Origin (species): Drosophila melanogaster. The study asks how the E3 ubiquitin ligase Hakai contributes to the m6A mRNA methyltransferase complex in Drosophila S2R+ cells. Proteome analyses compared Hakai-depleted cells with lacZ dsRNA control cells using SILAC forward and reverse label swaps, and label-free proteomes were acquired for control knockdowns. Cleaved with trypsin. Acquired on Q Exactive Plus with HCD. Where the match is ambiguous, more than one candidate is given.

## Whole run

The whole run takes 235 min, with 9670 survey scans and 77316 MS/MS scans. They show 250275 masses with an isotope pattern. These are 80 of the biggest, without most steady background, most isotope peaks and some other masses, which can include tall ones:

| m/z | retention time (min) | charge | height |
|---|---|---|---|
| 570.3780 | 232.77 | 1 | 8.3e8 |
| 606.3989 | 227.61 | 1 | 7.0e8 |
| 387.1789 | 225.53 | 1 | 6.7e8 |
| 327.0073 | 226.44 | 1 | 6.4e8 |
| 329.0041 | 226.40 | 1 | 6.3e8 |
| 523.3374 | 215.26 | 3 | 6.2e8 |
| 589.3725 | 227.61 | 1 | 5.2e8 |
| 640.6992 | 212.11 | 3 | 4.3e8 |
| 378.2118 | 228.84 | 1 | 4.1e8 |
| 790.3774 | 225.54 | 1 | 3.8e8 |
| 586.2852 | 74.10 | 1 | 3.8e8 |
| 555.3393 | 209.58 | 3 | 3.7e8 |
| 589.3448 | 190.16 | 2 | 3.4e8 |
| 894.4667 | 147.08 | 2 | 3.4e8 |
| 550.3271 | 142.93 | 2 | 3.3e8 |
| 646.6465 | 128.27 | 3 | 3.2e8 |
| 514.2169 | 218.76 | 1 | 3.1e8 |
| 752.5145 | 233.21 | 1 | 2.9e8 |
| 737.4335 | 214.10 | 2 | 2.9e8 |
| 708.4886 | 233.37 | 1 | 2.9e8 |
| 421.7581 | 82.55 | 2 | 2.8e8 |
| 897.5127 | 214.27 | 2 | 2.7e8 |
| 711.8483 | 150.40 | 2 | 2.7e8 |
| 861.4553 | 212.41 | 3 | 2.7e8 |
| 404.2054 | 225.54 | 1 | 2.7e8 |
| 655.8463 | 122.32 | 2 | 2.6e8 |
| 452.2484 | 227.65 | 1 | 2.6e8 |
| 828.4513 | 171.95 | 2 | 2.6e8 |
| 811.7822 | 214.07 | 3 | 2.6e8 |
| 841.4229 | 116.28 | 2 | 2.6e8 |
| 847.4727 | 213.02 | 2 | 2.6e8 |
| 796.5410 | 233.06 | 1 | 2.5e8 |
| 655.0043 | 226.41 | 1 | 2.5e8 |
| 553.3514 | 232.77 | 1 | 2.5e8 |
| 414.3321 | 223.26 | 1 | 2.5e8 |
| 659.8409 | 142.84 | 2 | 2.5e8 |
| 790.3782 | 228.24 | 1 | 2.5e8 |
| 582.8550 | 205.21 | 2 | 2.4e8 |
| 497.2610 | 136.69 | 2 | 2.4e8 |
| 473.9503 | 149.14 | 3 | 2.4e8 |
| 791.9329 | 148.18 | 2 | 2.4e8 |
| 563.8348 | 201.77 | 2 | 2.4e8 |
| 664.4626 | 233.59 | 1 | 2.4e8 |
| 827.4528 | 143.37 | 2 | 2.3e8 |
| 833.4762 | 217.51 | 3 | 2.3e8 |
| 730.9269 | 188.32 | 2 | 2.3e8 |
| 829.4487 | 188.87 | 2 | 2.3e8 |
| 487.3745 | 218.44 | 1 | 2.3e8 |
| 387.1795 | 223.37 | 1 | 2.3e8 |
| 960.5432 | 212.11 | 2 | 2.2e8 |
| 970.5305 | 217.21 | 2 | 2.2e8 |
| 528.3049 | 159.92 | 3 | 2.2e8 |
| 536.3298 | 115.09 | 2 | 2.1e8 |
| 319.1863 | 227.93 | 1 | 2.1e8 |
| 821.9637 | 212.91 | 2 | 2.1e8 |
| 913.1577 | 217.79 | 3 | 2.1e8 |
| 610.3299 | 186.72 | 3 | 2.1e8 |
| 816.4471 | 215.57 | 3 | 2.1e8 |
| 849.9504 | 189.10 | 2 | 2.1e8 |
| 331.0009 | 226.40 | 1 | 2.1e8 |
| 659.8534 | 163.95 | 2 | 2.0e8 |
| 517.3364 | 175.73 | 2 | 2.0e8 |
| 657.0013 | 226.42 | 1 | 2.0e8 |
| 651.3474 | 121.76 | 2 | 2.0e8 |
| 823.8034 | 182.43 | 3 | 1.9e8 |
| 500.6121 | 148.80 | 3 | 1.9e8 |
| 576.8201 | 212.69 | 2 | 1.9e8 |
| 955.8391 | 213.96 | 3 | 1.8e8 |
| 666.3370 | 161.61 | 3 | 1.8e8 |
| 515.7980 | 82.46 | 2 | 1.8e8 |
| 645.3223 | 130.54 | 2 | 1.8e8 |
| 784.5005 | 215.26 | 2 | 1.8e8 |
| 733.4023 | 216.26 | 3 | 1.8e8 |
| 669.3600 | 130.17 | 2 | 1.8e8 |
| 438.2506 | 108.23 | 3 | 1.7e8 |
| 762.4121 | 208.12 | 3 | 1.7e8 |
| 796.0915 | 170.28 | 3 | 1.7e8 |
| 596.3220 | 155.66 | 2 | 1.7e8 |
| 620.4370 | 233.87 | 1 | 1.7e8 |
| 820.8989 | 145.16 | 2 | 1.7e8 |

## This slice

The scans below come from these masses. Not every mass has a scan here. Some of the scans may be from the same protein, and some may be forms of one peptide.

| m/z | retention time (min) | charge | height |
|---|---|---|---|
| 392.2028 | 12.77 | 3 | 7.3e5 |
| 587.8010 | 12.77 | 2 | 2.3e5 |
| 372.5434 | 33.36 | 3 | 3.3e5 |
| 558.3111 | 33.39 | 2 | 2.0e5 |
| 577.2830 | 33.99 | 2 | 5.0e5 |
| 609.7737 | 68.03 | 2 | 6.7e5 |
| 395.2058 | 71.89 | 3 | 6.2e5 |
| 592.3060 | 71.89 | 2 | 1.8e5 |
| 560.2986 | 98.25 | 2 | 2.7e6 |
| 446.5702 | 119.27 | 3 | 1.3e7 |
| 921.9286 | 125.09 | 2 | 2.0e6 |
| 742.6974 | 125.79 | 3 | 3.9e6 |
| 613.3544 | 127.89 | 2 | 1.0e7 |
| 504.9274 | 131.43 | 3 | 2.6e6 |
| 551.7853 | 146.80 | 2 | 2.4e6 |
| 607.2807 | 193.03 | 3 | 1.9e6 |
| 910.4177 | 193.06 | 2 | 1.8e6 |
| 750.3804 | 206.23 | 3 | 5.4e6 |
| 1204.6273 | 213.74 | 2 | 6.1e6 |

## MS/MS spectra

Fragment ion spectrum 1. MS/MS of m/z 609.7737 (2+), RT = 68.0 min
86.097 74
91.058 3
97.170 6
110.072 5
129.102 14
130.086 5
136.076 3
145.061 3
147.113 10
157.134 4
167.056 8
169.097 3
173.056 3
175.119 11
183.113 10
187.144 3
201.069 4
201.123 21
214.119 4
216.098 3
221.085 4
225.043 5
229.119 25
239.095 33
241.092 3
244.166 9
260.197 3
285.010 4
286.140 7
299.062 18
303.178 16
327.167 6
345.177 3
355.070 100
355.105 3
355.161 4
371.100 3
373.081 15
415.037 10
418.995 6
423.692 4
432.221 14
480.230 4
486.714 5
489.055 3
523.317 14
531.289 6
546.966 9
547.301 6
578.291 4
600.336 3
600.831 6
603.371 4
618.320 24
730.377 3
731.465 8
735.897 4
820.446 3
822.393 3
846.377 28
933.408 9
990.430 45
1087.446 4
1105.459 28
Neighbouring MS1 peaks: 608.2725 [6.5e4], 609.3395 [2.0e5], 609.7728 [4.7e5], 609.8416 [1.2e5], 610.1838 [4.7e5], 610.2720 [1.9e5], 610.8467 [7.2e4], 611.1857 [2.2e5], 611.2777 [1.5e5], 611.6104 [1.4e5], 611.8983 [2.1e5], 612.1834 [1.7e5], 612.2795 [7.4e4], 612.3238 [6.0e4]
Interpretation: LDGSC[+125.0477]SVEQR
Match confidence: 99%
From: Transcriptional regulator ATRX homolog (XNP, Q9GQN5)
Ions assigned: 86.097 imm L/I; 990.430 y8; 1105.459 y9; 846.377 y6; 229.119 b2; 618.320 y5; 201.123 a2; 303.178 y2; 432.221 y3; 175.119 y1; 933.408 y7; 286.140 b3; 531.289 y4; 486.714 y8-H2O 2+; 1087.446 y9-H2O; 423.692 y6 2+; 355.161 b4-H2O; 145.061 GS internal; 173.056 DG internal

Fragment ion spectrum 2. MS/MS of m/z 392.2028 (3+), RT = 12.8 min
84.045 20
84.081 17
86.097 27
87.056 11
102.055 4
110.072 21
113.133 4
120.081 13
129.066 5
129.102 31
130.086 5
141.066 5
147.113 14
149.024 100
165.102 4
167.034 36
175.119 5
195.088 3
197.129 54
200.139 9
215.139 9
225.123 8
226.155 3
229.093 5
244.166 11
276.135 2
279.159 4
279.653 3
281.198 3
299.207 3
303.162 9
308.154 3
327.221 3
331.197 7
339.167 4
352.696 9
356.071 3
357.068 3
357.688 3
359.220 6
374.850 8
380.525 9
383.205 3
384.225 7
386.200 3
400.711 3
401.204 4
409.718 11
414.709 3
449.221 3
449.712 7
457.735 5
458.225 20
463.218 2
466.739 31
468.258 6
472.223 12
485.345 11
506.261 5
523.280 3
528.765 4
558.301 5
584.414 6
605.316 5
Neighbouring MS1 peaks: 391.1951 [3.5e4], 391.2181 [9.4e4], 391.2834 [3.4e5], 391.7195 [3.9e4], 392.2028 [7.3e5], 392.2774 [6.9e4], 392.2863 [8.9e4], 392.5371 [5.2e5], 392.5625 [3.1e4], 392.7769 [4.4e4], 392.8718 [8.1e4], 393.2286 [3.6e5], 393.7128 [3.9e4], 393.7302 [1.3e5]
Interpretation: ELNNVHHSPK
Match confidence: 99%
From: Transcriptional regulator ATRX homolog (XNP, Q9GQN5)
Ions assigned: 129.102 y1-H2O; 466.739 y8 2+; 86.097 imm L/I; 110.072 imm H; 84.045 imm E-H2O; 458.225 y8-NH3 2+; 84.081 imm K-NH3; 147.113 y1; 244.166 y2; 87.056 imm N; 409.718 y7 2+; 352.696 y6 2+; 303.162 y5 2+; 215.139 a2; 225.123 b2-H2O; 331.197 y3; 468.258 y4; 130.086 y1-NH3; 457.735 y8-H2O 2+; 605.316 y5; 102.055 a1; 339.167 b3-H2O; 401.204 y7-NH3 2+; 523.280 y9 2+; 386.200 p-H2O 3+; 226.155 y2-H2O; 400.711 y7-H2O 2+

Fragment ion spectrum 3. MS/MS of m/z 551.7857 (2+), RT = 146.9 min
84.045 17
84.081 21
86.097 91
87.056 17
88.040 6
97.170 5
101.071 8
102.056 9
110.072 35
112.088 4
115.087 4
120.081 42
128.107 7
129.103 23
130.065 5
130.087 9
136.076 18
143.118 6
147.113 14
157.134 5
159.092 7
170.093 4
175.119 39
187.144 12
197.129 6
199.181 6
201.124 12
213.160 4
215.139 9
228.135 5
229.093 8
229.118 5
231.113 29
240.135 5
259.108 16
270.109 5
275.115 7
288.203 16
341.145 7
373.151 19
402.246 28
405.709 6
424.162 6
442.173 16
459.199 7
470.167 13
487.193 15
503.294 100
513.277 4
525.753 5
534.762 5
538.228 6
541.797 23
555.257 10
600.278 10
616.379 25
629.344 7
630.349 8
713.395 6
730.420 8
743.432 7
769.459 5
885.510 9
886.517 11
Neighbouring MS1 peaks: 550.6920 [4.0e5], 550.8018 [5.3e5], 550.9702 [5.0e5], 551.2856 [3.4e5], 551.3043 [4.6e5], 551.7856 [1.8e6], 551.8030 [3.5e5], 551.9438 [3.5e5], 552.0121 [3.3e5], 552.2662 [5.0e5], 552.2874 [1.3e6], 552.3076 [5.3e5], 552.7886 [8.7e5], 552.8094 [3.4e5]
Interpretation: [-17.0265]-QFNNITNLR
Match confidence: 99%
From: Transcriptional regulator ATRX homolog (XNP, Q9GQN5)
Ions assigned: 503.294 y4; 86.097 imm L/I; 120.081 imm F; 175.119 y1; 231.113 a2; 402.246 y3; 616.379 y5; 373.151 b3; 87.056 imm N; 84.045 a1; 288.203 y2; 259.108 b2; 487.193 b4; 470.167 b4-NH3; 187.144 IT-CO internal; 600.278 b5; 215.139 IT internal; 101.071 imm Q; 229.093 NN internal; 730.420 y6; 459.199 a4; 197.129 IT-H2O internal; 713.395 y6-NH3; 228.135 NI internal; 112.088 imm R-NH3

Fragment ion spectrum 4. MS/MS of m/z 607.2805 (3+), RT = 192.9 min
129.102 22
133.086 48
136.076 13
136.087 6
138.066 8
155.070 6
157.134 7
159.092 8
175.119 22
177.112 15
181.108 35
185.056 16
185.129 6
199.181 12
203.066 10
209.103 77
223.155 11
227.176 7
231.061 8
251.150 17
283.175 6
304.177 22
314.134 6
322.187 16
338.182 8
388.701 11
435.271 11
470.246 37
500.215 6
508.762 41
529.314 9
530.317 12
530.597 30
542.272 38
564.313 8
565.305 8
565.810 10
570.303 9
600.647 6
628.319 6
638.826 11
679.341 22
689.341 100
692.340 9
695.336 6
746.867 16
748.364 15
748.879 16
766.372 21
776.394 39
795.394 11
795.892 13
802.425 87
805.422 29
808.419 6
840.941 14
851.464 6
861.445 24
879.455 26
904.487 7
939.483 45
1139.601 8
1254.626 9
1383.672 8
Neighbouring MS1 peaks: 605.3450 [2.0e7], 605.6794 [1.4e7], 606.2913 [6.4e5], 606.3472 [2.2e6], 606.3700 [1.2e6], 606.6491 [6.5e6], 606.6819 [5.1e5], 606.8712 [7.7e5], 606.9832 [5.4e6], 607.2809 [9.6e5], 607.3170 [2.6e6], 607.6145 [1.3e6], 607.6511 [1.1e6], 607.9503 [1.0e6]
Interpretation: DDPSEWWKPFVEER
Match confidence: 90%
From: Transcriptional regulator ATRX homolog (XNP, Q9GQN5)
Ions assigned: 776.394 y6; 530.597 y12 3+; 175.119 y1; 679.341 y5; 746.867 y11 2+; 795.892 y12 2+ 13C; 388.701 y6 2+; 795.394 y12 2+; 638.826 y9 2+; 203.066 a2; 159.092 imm W; 231.061 b2; 904.487 y7

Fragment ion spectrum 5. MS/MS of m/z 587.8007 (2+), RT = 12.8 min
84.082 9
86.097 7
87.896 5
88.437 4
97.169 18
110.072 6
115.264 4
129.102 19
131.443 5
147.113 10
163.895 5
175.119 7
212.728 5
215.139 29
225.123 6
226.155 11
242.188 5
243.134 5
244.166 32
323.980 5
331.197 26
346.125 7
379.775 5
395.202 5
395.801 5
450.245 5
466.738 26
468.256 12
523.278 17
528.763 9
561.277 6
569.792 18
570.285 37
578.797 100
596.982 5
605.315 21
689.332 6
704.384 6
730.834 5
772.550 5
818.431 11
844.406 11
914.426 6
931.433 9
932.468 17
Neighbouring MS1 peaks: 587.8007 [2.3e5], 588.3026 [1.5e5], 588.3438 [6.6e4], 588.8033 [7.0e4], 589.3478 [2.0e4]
Same neutral mass as scan 2, at another charge and at about the same time. Shared peaks include that scan's y1, y2, y3, y4, y5, y8 2+ and y9 2+.
Interpretation: ELNNVHHSPK
Match confidence: 99%
From: Transcriptional regulator ATRX homolog (XNP, Q9GQN5)
Ions assigned: 578.797 p-H2O 2+; 570.285 b5; 244.166 y2; 215.139 a2; 466.738 y8 2+; 331.197 y3; 605.315 y5; 129.102 y1-H2O; 523.278 y9 2+; 932.468 y8; 468.256 y4; 818.431 y7; 226.155 y2-H2O; 844.406 b7; 147.113 y1; 931.433 b8; 84.082 imm K-NH3; 86.097 imm L/I; 689.332 b6-H2O; 110.072 imm H; 225.123 b2-H2O; 704.384 y6; 450.245 y4-H2O; 243.134 b2

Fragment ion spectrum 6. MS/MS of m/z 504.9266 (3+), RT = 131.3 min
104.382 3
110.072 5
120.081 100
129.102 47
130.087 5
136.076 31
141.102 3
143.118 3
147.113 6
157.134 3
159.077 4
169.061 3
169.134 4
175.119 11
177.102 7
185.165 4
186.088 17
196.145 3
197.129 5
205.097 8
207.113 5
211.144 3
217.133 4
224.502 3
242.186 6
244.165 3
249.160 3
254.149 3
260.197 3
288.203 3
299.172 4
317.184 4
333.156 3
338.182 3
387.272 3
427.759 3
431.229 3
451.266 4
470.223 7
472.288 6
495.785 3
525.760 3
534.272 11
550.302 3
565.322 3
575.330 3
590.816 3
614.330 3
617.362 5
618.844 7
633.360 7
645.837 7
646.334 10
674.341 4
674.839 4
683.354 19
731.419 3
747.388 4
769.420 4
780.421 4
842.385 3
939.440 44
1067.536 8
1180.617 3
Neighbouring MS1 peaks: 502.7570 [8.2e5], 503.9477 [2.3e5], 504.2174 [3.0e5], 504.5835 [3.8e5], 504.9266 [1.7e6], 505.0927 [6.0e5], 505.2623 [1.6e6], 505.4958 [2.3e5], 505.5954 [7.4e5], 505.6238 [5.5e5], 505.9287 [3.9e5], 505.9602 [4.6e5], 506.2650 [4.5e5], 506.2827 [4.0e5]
Interpretation: FGQIKPC[+125.0477]YIYR
Match confidence: 99%
From: Transcriptional regulator ATRX homolog (XNP, Q9GQN5)
Ions assigned: 120.081 imm F; 939.440 y6; 136.076 imm Y; 683.354 y10 2+; 186.088 GQ internal; 175.119 y1; 534.272 y7 2+; 646.334 y9-NH3 2+; 205.097 b2; 1067.536 y7; 177.102 a2; 470.223 y6 2+; 242.186 IK internal; 299.172 GQI internal; 451.266 y3; 674.839 y10-NH3 2+; 525.760 y7-NH3 2+; 1180.617 y8; 842.385 y5; 338.182 y2; 333.156 b3; 614.330 y4; 590.816 y8 2+

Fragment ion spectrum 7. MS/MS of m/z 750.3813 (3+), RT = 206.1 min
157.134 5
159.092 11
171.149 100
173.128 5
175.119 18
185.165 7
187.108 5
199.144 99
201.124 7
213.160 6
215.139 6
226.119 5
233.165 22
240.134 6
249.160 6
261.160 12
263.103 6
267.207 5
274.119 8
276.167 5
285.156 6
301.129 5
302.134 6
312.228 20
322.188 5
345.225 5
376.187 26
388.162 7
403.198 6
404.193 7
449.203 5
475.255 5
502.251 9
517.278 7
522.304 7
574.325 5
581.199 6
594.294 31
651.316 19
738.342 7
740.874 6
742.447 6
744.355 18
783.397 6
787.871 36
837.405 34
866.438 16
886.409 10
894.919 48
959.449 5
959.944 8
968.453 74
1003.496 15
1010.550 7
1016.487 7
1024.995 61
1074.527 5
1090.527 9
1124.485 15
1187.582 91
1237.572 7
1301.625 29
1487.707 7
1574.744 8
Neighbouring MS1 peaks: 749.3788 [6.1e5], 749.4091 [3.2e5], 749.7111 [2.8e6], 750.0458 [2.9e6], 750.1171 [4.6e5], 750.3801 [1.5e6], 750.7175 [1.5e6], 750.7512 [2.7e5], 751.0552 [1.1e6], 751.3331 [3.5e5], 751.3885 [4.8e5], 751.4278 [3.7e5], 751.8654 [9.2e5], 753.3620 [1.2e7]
Interpretation: VVIFDVSWNPSHDTQSIFR as its M+2 isotope
Match confidence: 99%
From: Transcriptional regulator ATRX homolog (XNP, Q9GQN5)
Ions assigned: 171.149 a2; 199.144 b2; 1187.582 y10; 968.453 y16 2+; 1024.995 y17 2+; 894.919 y15 2+; 787.871 y13 2+; 837.405 y14 2+; 594.294 y10 2+; 1301.625 y11; 376.187 IFD internal; 233.165 IF-CO internal; 312.228 b3; 651.316 y11 2+; 744.355 y12 2+; 175.119 y1; 866.438 y7; 1003.496 y8; 261.160 IF internal; 159.092 imm W; 886.409 y15-NH3 2+; 1090.527 y9; 502.251 y8 2+; 274.119 SW internal; 1574.744 y13; 959.944 y16-NH3 2+; 388.162 SWN internal; 185.165 VI-CO internal; 1016.487 y17-NH3 2+; 201.124 SI internal; 1487.707 y12; 522.304 y4; 263.103 FD internal; 302.134 DVS internal; 213.160 VI internal; 173.128 SI-CO internal; 322.188 y2; 959.449 y16-H2O 2+; 187.108 VS internal; 449.203 FDVS internal; 1074.527 y18 2+; 475.255 VIFD internal; 574.325 b5; 301.129 WN internal

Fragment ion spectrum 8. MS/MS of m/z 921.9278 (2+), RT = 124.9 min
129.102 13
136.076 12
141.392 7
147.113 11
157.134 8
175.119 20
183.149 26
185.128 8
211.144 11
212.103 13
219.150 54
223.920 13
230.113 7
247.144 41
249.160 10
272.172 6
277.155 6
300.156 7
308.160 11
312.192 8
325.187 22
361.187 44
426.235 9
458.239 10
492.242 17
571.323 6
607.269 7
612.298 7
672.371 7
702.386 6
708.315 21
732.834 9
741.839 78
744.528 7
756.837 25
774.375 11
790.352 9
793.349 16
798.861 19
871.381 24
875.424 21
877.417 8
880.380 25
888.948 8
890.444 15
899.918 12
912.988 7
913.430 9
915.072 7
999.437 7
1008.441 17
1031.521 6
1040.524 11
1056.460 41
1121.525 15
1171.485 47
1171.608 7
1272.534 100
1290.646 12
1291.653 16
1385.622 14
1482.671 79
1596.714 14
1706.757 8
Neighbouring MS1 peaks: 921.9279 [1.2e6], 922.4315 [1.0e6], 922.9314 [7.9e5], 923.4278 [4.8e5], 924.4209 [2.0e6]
Interpretation: FVNPITN[+0.9840]GQYTDSTER
Match confidence: 99%
From: Transcriptional regulator ATRX homolog (XNP, Q9GQN5)
Ions assigned: 1272.534 y11; 1482.671 y13; 741.839 y13 2+; 219.150 a2; 1171.485 y10; 361.187 b3; 247.144 b2; 1056.460 y9; 183.149 PI-CO internal; 871.381 y7; 325.187 NPI internal; 708.315 y6; 175.119 y1; 798.861 y14 2+; 492.242 y4; 1385.622 y12; 1596.714 y14; 212.103 NP internal; 136.076 imm Y; 211.144 PI internal; 458.239 b4; 790.352 y14-NH3 2+; 732.834 y13-H2O 2+; 426.235 NPIT internal; 312.192 PIT internal; 999.437 y8; 672.371 b6; 607.269 y5; 612.298 PITN[+0.9840]GQ internal; 571.323 b5

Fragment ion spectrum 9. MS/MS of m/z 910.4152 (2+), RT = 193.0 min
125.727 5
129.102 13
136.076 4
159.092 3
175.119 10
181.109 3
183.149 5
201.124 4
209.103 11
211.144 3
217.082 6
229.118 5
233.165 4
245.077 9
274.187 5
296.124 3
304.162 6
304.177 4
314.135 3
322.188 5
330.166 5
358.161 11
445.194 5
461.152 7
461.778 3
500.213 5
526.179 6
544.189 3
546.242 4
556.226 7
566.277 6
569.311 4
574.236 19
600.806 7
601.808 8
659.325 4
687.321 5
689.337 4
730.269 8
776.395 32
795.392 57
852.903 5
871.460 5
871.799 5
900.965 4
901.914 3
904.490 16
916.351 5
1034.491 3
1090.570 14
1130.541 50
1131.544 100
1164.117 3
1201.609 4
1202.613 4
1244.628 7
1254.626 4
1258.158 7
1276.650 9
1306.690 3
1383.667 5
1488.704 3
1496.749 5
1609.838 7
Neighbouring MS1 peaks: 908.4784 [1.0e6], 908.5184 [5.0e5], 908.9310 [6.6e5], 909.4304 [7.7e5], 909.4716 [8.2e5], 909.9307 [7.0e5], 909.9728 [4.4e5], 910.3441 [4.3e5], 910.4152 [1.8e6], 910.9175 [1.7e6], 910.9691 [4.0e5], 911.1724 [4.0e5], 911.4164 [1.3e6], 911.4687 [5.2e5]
The same neutral mass as scan 4, at another charge and at about the same time. The peaks in common include scan 4's y1, y6, y7 and y12 2+.
Interpretation: DDPSEWWKPFVEER
Match confidence: 99%
From: Transcriptional regulator ATRX homolog (XNP, Q9GQN5)
Ions assigned: 795.392 y12 2+; 776.395 y6; 904.490 y7; 1090.570 y8; 358.161 VEE internal; 175.119 y1; 1276.650 y9; 730.269 b6; 304.162 y2; 526.179 b5-H2O; 500.213 PSEW internal; 916.351 b7; 852.903 y13 2+; 296.124 PSE-H2O internal; 314.135 PSE internal; 159.092 imm W; 544.189 b5; 901.914 p-NH3 2+
Probably co-isolated: TDIDEIPGALC[+125.0477]GFQGR (2+, m/z 908.93): 217.082 b2; 330.166 b3; 445.194 b4; 574.236 b5; 687.321 b6; 1130.541 y10

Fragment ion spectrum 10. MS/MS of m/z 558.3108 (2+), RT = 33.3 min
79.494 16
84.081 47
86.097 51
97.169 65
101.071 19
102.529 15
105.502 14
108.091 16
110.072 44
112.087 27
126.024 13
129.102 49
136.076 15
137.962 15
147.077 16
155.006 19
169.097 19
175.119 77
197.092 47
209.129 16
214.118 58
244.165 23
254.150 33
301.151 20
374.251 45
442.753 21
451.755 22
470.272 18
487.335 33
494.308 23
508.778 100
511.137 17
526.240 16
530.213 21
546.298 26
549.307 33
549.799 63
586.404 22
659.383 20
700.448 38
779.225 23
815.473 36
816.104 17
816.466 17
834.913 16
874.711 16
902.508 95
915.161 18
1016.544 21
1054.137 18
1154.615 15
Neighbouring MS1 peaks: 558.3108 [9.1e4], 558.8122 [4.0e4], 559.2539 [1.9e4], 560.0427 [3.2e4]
Interpretation: VNSDNVIAKR
Match confidence: 99%
From: Transcriptional regulator ATRX homolog (XNP, Q9GQN5)
Ions assigned: 508.778 y9 2+; 902.508 y8; 175.119 y1; 549.799 p-NH3 2+; 214.118 b2; 86.097 imm L/I; 84.081 imm K-NH3; 197.092 b2-NH3; 374.251 y3; 700.448 y6; 815.473 y7; 487.335 y4; 549.307 p-H2O 2+; 112.087 imm R-NH3; 586.404 y5; 451.755 y8 2+; 442.753 y8-H2O 2+; 1016.544 y9; 301.151 b3

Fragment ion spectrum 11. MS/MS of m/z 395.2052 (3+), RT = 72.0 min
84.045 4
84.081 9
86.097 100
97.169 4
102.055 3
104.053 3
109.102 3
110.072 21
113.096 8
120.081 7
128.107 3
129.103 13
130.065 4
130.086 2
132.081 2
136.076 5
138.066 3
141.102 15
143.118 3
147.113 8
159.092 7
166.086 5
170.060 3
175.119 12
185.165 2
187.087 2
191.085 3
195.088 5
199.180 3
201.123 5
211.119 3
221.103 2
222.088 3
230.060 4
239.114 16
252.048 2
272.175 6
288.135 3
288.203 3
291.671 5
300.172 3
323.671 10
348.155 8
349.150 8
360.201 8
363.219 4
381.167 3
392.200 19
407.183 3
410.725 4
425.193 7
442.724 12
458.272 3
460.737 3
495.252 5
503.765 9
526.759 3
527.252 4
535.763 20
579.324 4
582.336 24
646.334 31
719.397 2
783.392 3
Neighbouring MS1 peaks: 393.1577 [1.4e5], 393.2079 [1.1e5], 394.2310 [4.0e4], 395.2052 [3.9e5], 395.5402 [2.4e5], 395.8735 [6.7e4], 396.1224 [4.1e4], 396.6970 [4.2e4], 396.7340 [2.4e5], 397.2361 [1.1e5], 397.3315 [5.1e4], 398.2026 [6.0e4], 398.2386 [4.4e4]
Interpretation: IWTHPM[+15.9949]NLR
Match confidence: 99%
From: Transcriptional regulator ATRX homolog (XNP, Q9GQN5)
Ions assigned: 86.097 imm L/I; 646.334 y5; 582.336 y5-CH4SO; 110.072 imm H; 535.763 y8 2+; 392.200 y6 2+; 239.114 TH internal; 175.119 y1; 442.724 y7 2+; 323.671 y5 2+; 503.765 y8-CH4SO 2+; 360.201 y6-CH4SO 2+; 159.092 imm W; 425.193 WTH internal; 272.175 a2; 291.671 y5-CH4SO 2+; 527.252 y8-NH3 2+; 410.725 y7-CH4SO 2+; 407.183 WTH-H2O internal; 783.392 y6; 288.203 y2; 300.172 b2; 526.759 y8-H2O 2+; 288.135 WT internal; 211.119 TH-CO internal; 104.053 imm M; 719.397 y6-CH4SO; 221.103 TH-H2O internal

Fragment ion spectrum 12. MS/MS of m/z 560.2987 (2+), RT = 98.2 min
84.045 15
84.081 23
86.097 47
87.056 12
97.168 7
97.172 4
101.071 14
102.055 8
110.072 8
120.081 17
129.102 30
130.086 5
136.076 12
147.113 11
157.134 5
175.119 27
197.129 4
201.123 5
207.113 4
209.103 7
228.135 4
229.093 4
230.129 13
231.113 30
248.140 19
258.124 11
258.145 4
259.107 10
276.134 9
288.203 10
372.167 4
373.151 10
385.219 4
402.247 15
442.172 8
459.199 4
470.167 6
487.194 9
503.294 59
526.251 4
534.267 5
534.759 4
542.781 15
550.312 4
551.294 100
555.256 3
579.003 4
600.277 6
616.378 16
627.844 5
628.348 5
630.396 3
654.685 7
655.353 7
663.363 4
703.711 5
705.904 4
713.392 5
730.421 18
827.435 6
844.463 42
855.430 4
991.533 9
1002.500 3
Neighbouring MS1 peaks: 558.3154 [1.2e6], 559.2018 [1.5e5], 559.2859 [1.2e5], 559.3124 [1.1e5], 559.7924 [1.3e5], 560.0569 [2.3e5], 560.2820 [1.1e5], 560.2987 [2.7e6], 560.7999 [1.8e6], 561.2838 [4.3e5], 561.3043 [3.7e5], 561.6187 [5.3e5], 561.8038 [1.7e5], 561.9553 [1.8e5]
Against scan 3, the neutral mass is about 17.03 Da heavier. The peaks in common include that scan's y1, y2, y3, y4, y5 and y6. Shifted by that mass: scan 3's b2 to 276.134.
Interpretation: QFNNITNLR
Match confidence: 99%
From: Transcriptional regulator ATRX homolog (XNP, Q9GQN5)
Ions assigned: 551.294 p-H2O 2+; 503.294 y4; 86.097 imm L/I; 844.463 y7; 175.119 y1; 248.140 a2; 730.421 y6; 120.081 imm F; 616.378 y5; 402.247 y3; 84.045 imm Q-NH3; 101.071 a1; 87.056 imm N; 258.124 b2-H2O; 373.151 b3-NH3; 288.203 y2; 259.107 b2-NH3; 487.194 b4-NH3; 276.134 b2; 991.533 y8; 600.277 b5-NH3; 827.435 y7-NH3; 713.392 y6-NH3; 372.167 b3-H2O; 385.219 y3-NH3; 228.135 NI internal; 229.093 NN internal

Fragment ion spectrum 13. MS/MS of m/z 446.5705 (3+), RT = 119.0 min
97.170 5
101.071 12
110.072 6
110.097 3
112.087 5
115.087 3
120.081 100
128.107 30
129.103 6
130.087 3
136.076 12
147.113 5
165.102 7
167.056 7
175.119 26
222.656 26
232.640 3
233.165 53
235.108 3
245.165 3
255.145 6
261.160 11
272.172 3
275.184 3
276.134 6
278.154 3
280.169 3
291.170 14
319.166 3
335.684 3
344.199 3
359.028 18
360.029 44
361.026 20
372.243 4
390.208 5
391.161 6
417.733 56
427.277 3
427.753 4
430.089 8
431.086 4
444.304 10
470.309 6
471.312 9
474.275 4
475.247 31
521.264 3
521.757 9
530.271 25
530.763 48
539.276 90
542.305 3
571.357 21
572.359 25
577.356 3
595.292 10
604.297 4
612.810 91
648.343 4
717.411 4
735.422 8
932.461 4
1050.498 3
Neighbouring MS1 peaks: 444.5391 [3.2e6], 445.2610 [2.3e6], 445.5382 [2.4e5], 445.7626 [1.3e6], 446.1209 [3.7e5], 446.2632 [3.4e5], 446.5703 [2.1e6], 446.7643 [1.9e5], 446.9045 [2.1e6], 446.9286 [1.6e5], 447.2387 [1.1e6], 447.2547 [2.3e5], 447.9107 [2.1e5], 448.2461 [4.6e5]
Interpretation: LFQDFQDLRR
Match confidence: 99%
From: Transcriptional regulator ATRX homolog (XNP, Q9GQN5)
Ions assigned: 120.081 imm F; 612.810 y9 2+; 539.276 y8 2+; 417.733 y6 2+; 233.165 a2; 530.763 y8-NH3 2+; 475.247 y7 2+; 222.656 y3 2+; 175.119 y1; 530.271 y8-H2O 2+; 101.071 imm Q; 261.160 b2; 444.304 y3; 276.134 FQ internal; 391.161 FQD internal; 112.087 imm R-NH3; 604.297 y9-NH3 2+; 932.461 y7-NH3; 427.277 y3-NH3; 335.684 y5-NH3 2+; 280.169 y4 2+; 344.199 y5 2+; 542.305 y4-NH3

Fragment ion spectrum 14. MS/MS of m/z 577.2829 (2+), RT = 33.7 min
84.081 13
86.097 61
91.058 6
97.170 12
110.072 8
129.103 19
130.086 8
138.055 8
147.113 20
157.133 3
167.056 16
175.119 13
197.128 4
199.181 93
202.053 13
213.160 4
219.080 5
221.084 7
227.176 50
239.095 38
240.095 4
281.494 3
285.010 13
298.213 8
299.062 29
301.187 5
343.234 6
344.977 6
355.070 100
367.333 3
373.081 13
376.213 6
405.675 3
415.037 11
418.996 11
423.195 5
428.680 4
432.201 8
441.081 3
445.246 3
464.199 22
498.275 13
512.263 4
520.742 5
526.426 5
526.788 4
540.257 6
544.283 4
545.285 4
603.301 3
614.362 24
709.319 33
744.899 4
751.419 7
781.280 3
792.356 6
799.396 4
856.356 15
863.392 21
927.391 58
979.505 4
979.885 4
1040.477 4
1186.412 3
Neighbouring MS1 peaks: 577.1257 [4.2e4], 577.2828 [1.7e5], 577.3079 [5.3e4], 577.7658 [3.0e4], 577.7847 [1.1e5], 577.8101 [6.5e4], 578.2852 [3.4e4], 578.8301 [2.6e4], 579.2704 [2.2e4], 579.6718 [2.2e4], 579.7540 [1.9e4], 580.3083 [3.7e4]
Interpretation: LIAM[+15.9949]GTM[+15.9949]EQK
Match confidence: 99%
From: Transcriptional regulator ATRX homolog (XNP, Q9GQN5)
Ions assigned: 199.181 a2; 86.097 imm L/I; 927.391 y8; 227.176 b2; 709.319 y6; 464.199 y8 2+; 863.392 y8-CH4SO; 147.113 y1; 129.103 y1-H2O; 856.356 y7; 84.081 imm K-NH3; 298.213 b3; 432.201 y8-CH4SO 2+; 130.086 y1-NH3; 792.356 y7-CH4SO; 219.080 AM[+15.9949] internal; 520.742 y9 2+; 428.680 y7 2+; 545.285 p-CH4SO 2+; 1040.477 y9; 445.246 b4

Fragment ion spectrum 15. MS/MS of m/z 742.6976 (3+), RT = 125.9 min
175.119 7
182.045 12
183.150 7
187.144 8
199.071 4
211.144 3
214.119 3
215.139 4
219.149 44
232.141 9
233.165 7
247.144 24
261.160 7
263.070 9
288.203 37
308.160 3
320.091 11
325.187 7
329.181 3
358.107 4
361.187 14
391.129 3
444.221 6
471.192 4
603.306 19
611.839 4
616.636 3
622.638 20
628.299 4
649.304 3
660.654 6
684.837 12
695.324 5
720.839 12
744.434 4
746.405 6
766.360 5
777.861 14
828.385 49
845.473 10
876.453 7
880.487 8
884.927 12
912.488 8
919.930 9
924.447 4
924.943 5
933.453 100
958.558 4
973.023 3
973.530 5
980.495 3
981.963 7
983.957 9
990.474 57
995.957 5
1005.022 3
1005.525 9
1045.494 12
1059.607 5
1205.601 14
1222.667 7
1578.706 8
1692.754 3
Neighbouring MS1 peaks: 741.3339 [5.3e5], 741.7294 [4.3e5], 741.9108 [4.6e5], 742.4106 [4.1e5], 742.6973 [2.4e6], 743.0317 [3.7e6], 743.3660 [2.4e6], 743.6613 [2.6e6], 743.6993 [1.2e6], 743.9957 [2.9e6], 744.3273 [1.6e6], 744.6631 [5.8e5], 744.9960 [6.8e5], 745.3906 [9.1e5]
Compared with scan 8, this peptide measures about 383.23 Da heavier. Recurring here: that scan's b2, b3 and y1. Moved by the same mass, divided by the ion's charge: that scan's y13 2+ to 933.453 (y16 2+ here), y14 2+ to 990.474 (y17 2+ here).
Interpretation: FVNPITNGQYTDSTERDLR
Match confidence: 99%
From: Transcriptional regulator ATRX homolog (XNP, Q9GQN5)
Ions assigned: 933.453 y16 2+; 990.474 y17 2+; 828.385 y14 2+; 219.149 a2; 288.203 y2; 247.144 b2; 622.638 y16 3+; 777.861 y13 2+; 361.187 b3; 884.927 y15 2+; 720.839 y12 2+; 187.144 IT-CO internal; 876.453 y7; 183.150 PI-CO internal; 981.963 y17-NH3 2+; 175.119 y1; 325.187 NPI internal; 660.654 y17 3+; 924.943 y16-NH3 2+; 924.447 y16-H2O 2+; 215.139 IT internal; 628.299 y10 2+; 211.144 PI internal; 214.119 VN internal; 329.181 ITN internal

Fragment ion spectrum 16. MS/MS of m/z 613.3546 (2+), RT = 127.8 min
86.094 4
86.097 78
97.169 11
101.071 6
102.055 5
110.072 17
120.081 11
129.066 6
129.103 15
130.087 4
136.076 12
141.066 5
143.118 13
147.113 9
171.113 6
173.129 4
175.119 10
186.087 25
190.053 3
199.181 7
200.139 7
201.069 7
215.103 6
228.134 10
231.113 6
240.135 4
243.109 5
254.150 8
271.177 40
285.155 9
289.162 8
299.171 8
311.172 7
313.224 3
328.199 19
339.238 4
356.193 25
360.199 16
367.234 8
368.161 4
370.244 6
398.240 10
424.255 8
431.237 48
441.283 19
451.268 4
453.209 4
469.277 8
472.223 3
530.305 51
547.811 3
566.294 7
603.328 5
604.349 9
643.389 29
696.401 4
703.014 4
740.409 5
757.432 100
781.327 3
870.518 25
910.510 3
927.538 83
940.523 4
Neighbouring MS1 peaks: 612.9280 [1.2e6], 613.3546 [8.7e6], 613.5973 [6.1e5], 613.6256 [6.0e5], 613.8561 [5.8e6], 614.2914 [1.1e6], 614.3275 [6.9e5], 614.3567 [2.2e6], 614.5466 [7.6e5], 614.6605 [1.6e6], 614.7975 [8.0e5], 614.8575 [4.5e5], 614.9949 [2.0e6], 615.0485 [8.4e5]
Interpretation: AGGLGINLVAANR
Match confidence: 99%
From: Transcriptional regulator ATRX homolog (XNP, Q9GQN5)
Ions assigned: 757.432 y7; 927.538 y9; 86.097 imm L/I; 530.305 y5; 431.237 y4; 271.177 a4; 643.389 y6; 186.087 b3; 356.193 b5; 870.518 y8; 441.283 a6; 328.199 a5; 360.199 y3; 143.118 GL-CO internal; 228.134 IN internal; 175.119 y1; 398.240 LGIN internal; 285.155 GIN internal; 604.349 p-H2O 2+; 289.162 y2; 299.171 b4; 469.277 b6; 566.294 b7-NH3; 200.139 IN-CO internal; 129.066 b2; 171.113 GL internal; 101.071 a2; 740.409 y7-NH3; 451.268 b6-H2O; 696.401 b8; 910.510 y9-NH3

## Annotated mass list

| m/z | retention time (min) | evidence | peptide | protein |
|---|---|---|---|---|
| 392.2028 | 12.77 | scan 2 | ELNNVHHSPK | XNP |
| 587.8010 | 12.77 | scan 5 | ELNNVHHSPK | XNP |
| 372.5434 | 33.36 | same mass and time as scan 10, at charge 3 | VNSDNVIAKR | XNP |
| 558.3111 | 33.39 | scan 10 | VNSDNVIAKR | XNP |
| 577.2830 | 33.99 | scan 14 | LIAM[+15.9949]GTM[+15.9949]EQK | XNP |
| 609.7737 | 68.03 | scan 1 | LDGSC[+125.0477]SVEQR | XNP |
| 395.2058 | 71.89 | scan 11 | IWTHPM[+15.9949]NLR | XNP |
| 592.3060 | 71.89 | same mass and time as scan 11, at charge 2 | IWTHPM[+15.9949]NLR | XNP |
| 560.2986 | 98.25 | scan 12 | QFNNITNLR | XNP |
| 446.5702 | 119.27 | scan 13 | LFQDFQDLRR | XNP |
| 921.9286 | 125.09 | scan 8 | FVNPITN[+0.9840]GQYTDSTER | XNP |
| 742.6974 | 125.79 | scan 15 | FVNPITNGQYTDSTERDLR | XNP |
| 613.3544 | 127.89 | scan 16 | AGGLGINLVAANR | XNP |
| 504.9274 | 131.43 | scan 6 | FGQIKPC[+125.0477]YIYR | XNP |
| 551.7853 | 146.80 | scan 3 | [-17.0265]-QFNNITNLR | XNP |
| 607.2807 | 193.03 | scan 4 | DDPSEWWKPFVEER | XNP |
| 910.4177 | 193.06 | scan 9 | DDPSEWWKPFVEER | XNP |
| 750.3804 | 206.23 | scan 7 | VVIFDVSWNPSHDTQSIFR as its M+2 isotope | XNP |
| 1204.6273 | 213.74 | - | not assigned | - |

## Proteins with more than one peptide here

- Scans 1, 2, 3, 4, 5, 6, 7, 8, 9, 10, 11, 12, 13, 14, 15 and 16: 13 peptides of Transcriptional regulator ATRX homolog (XNP, Q9GQN5). These scans cover residues 676-694, 765-793, 876-899, 966-975, 981-989, 999-1030 and 1034-1054 of its 1311 residues.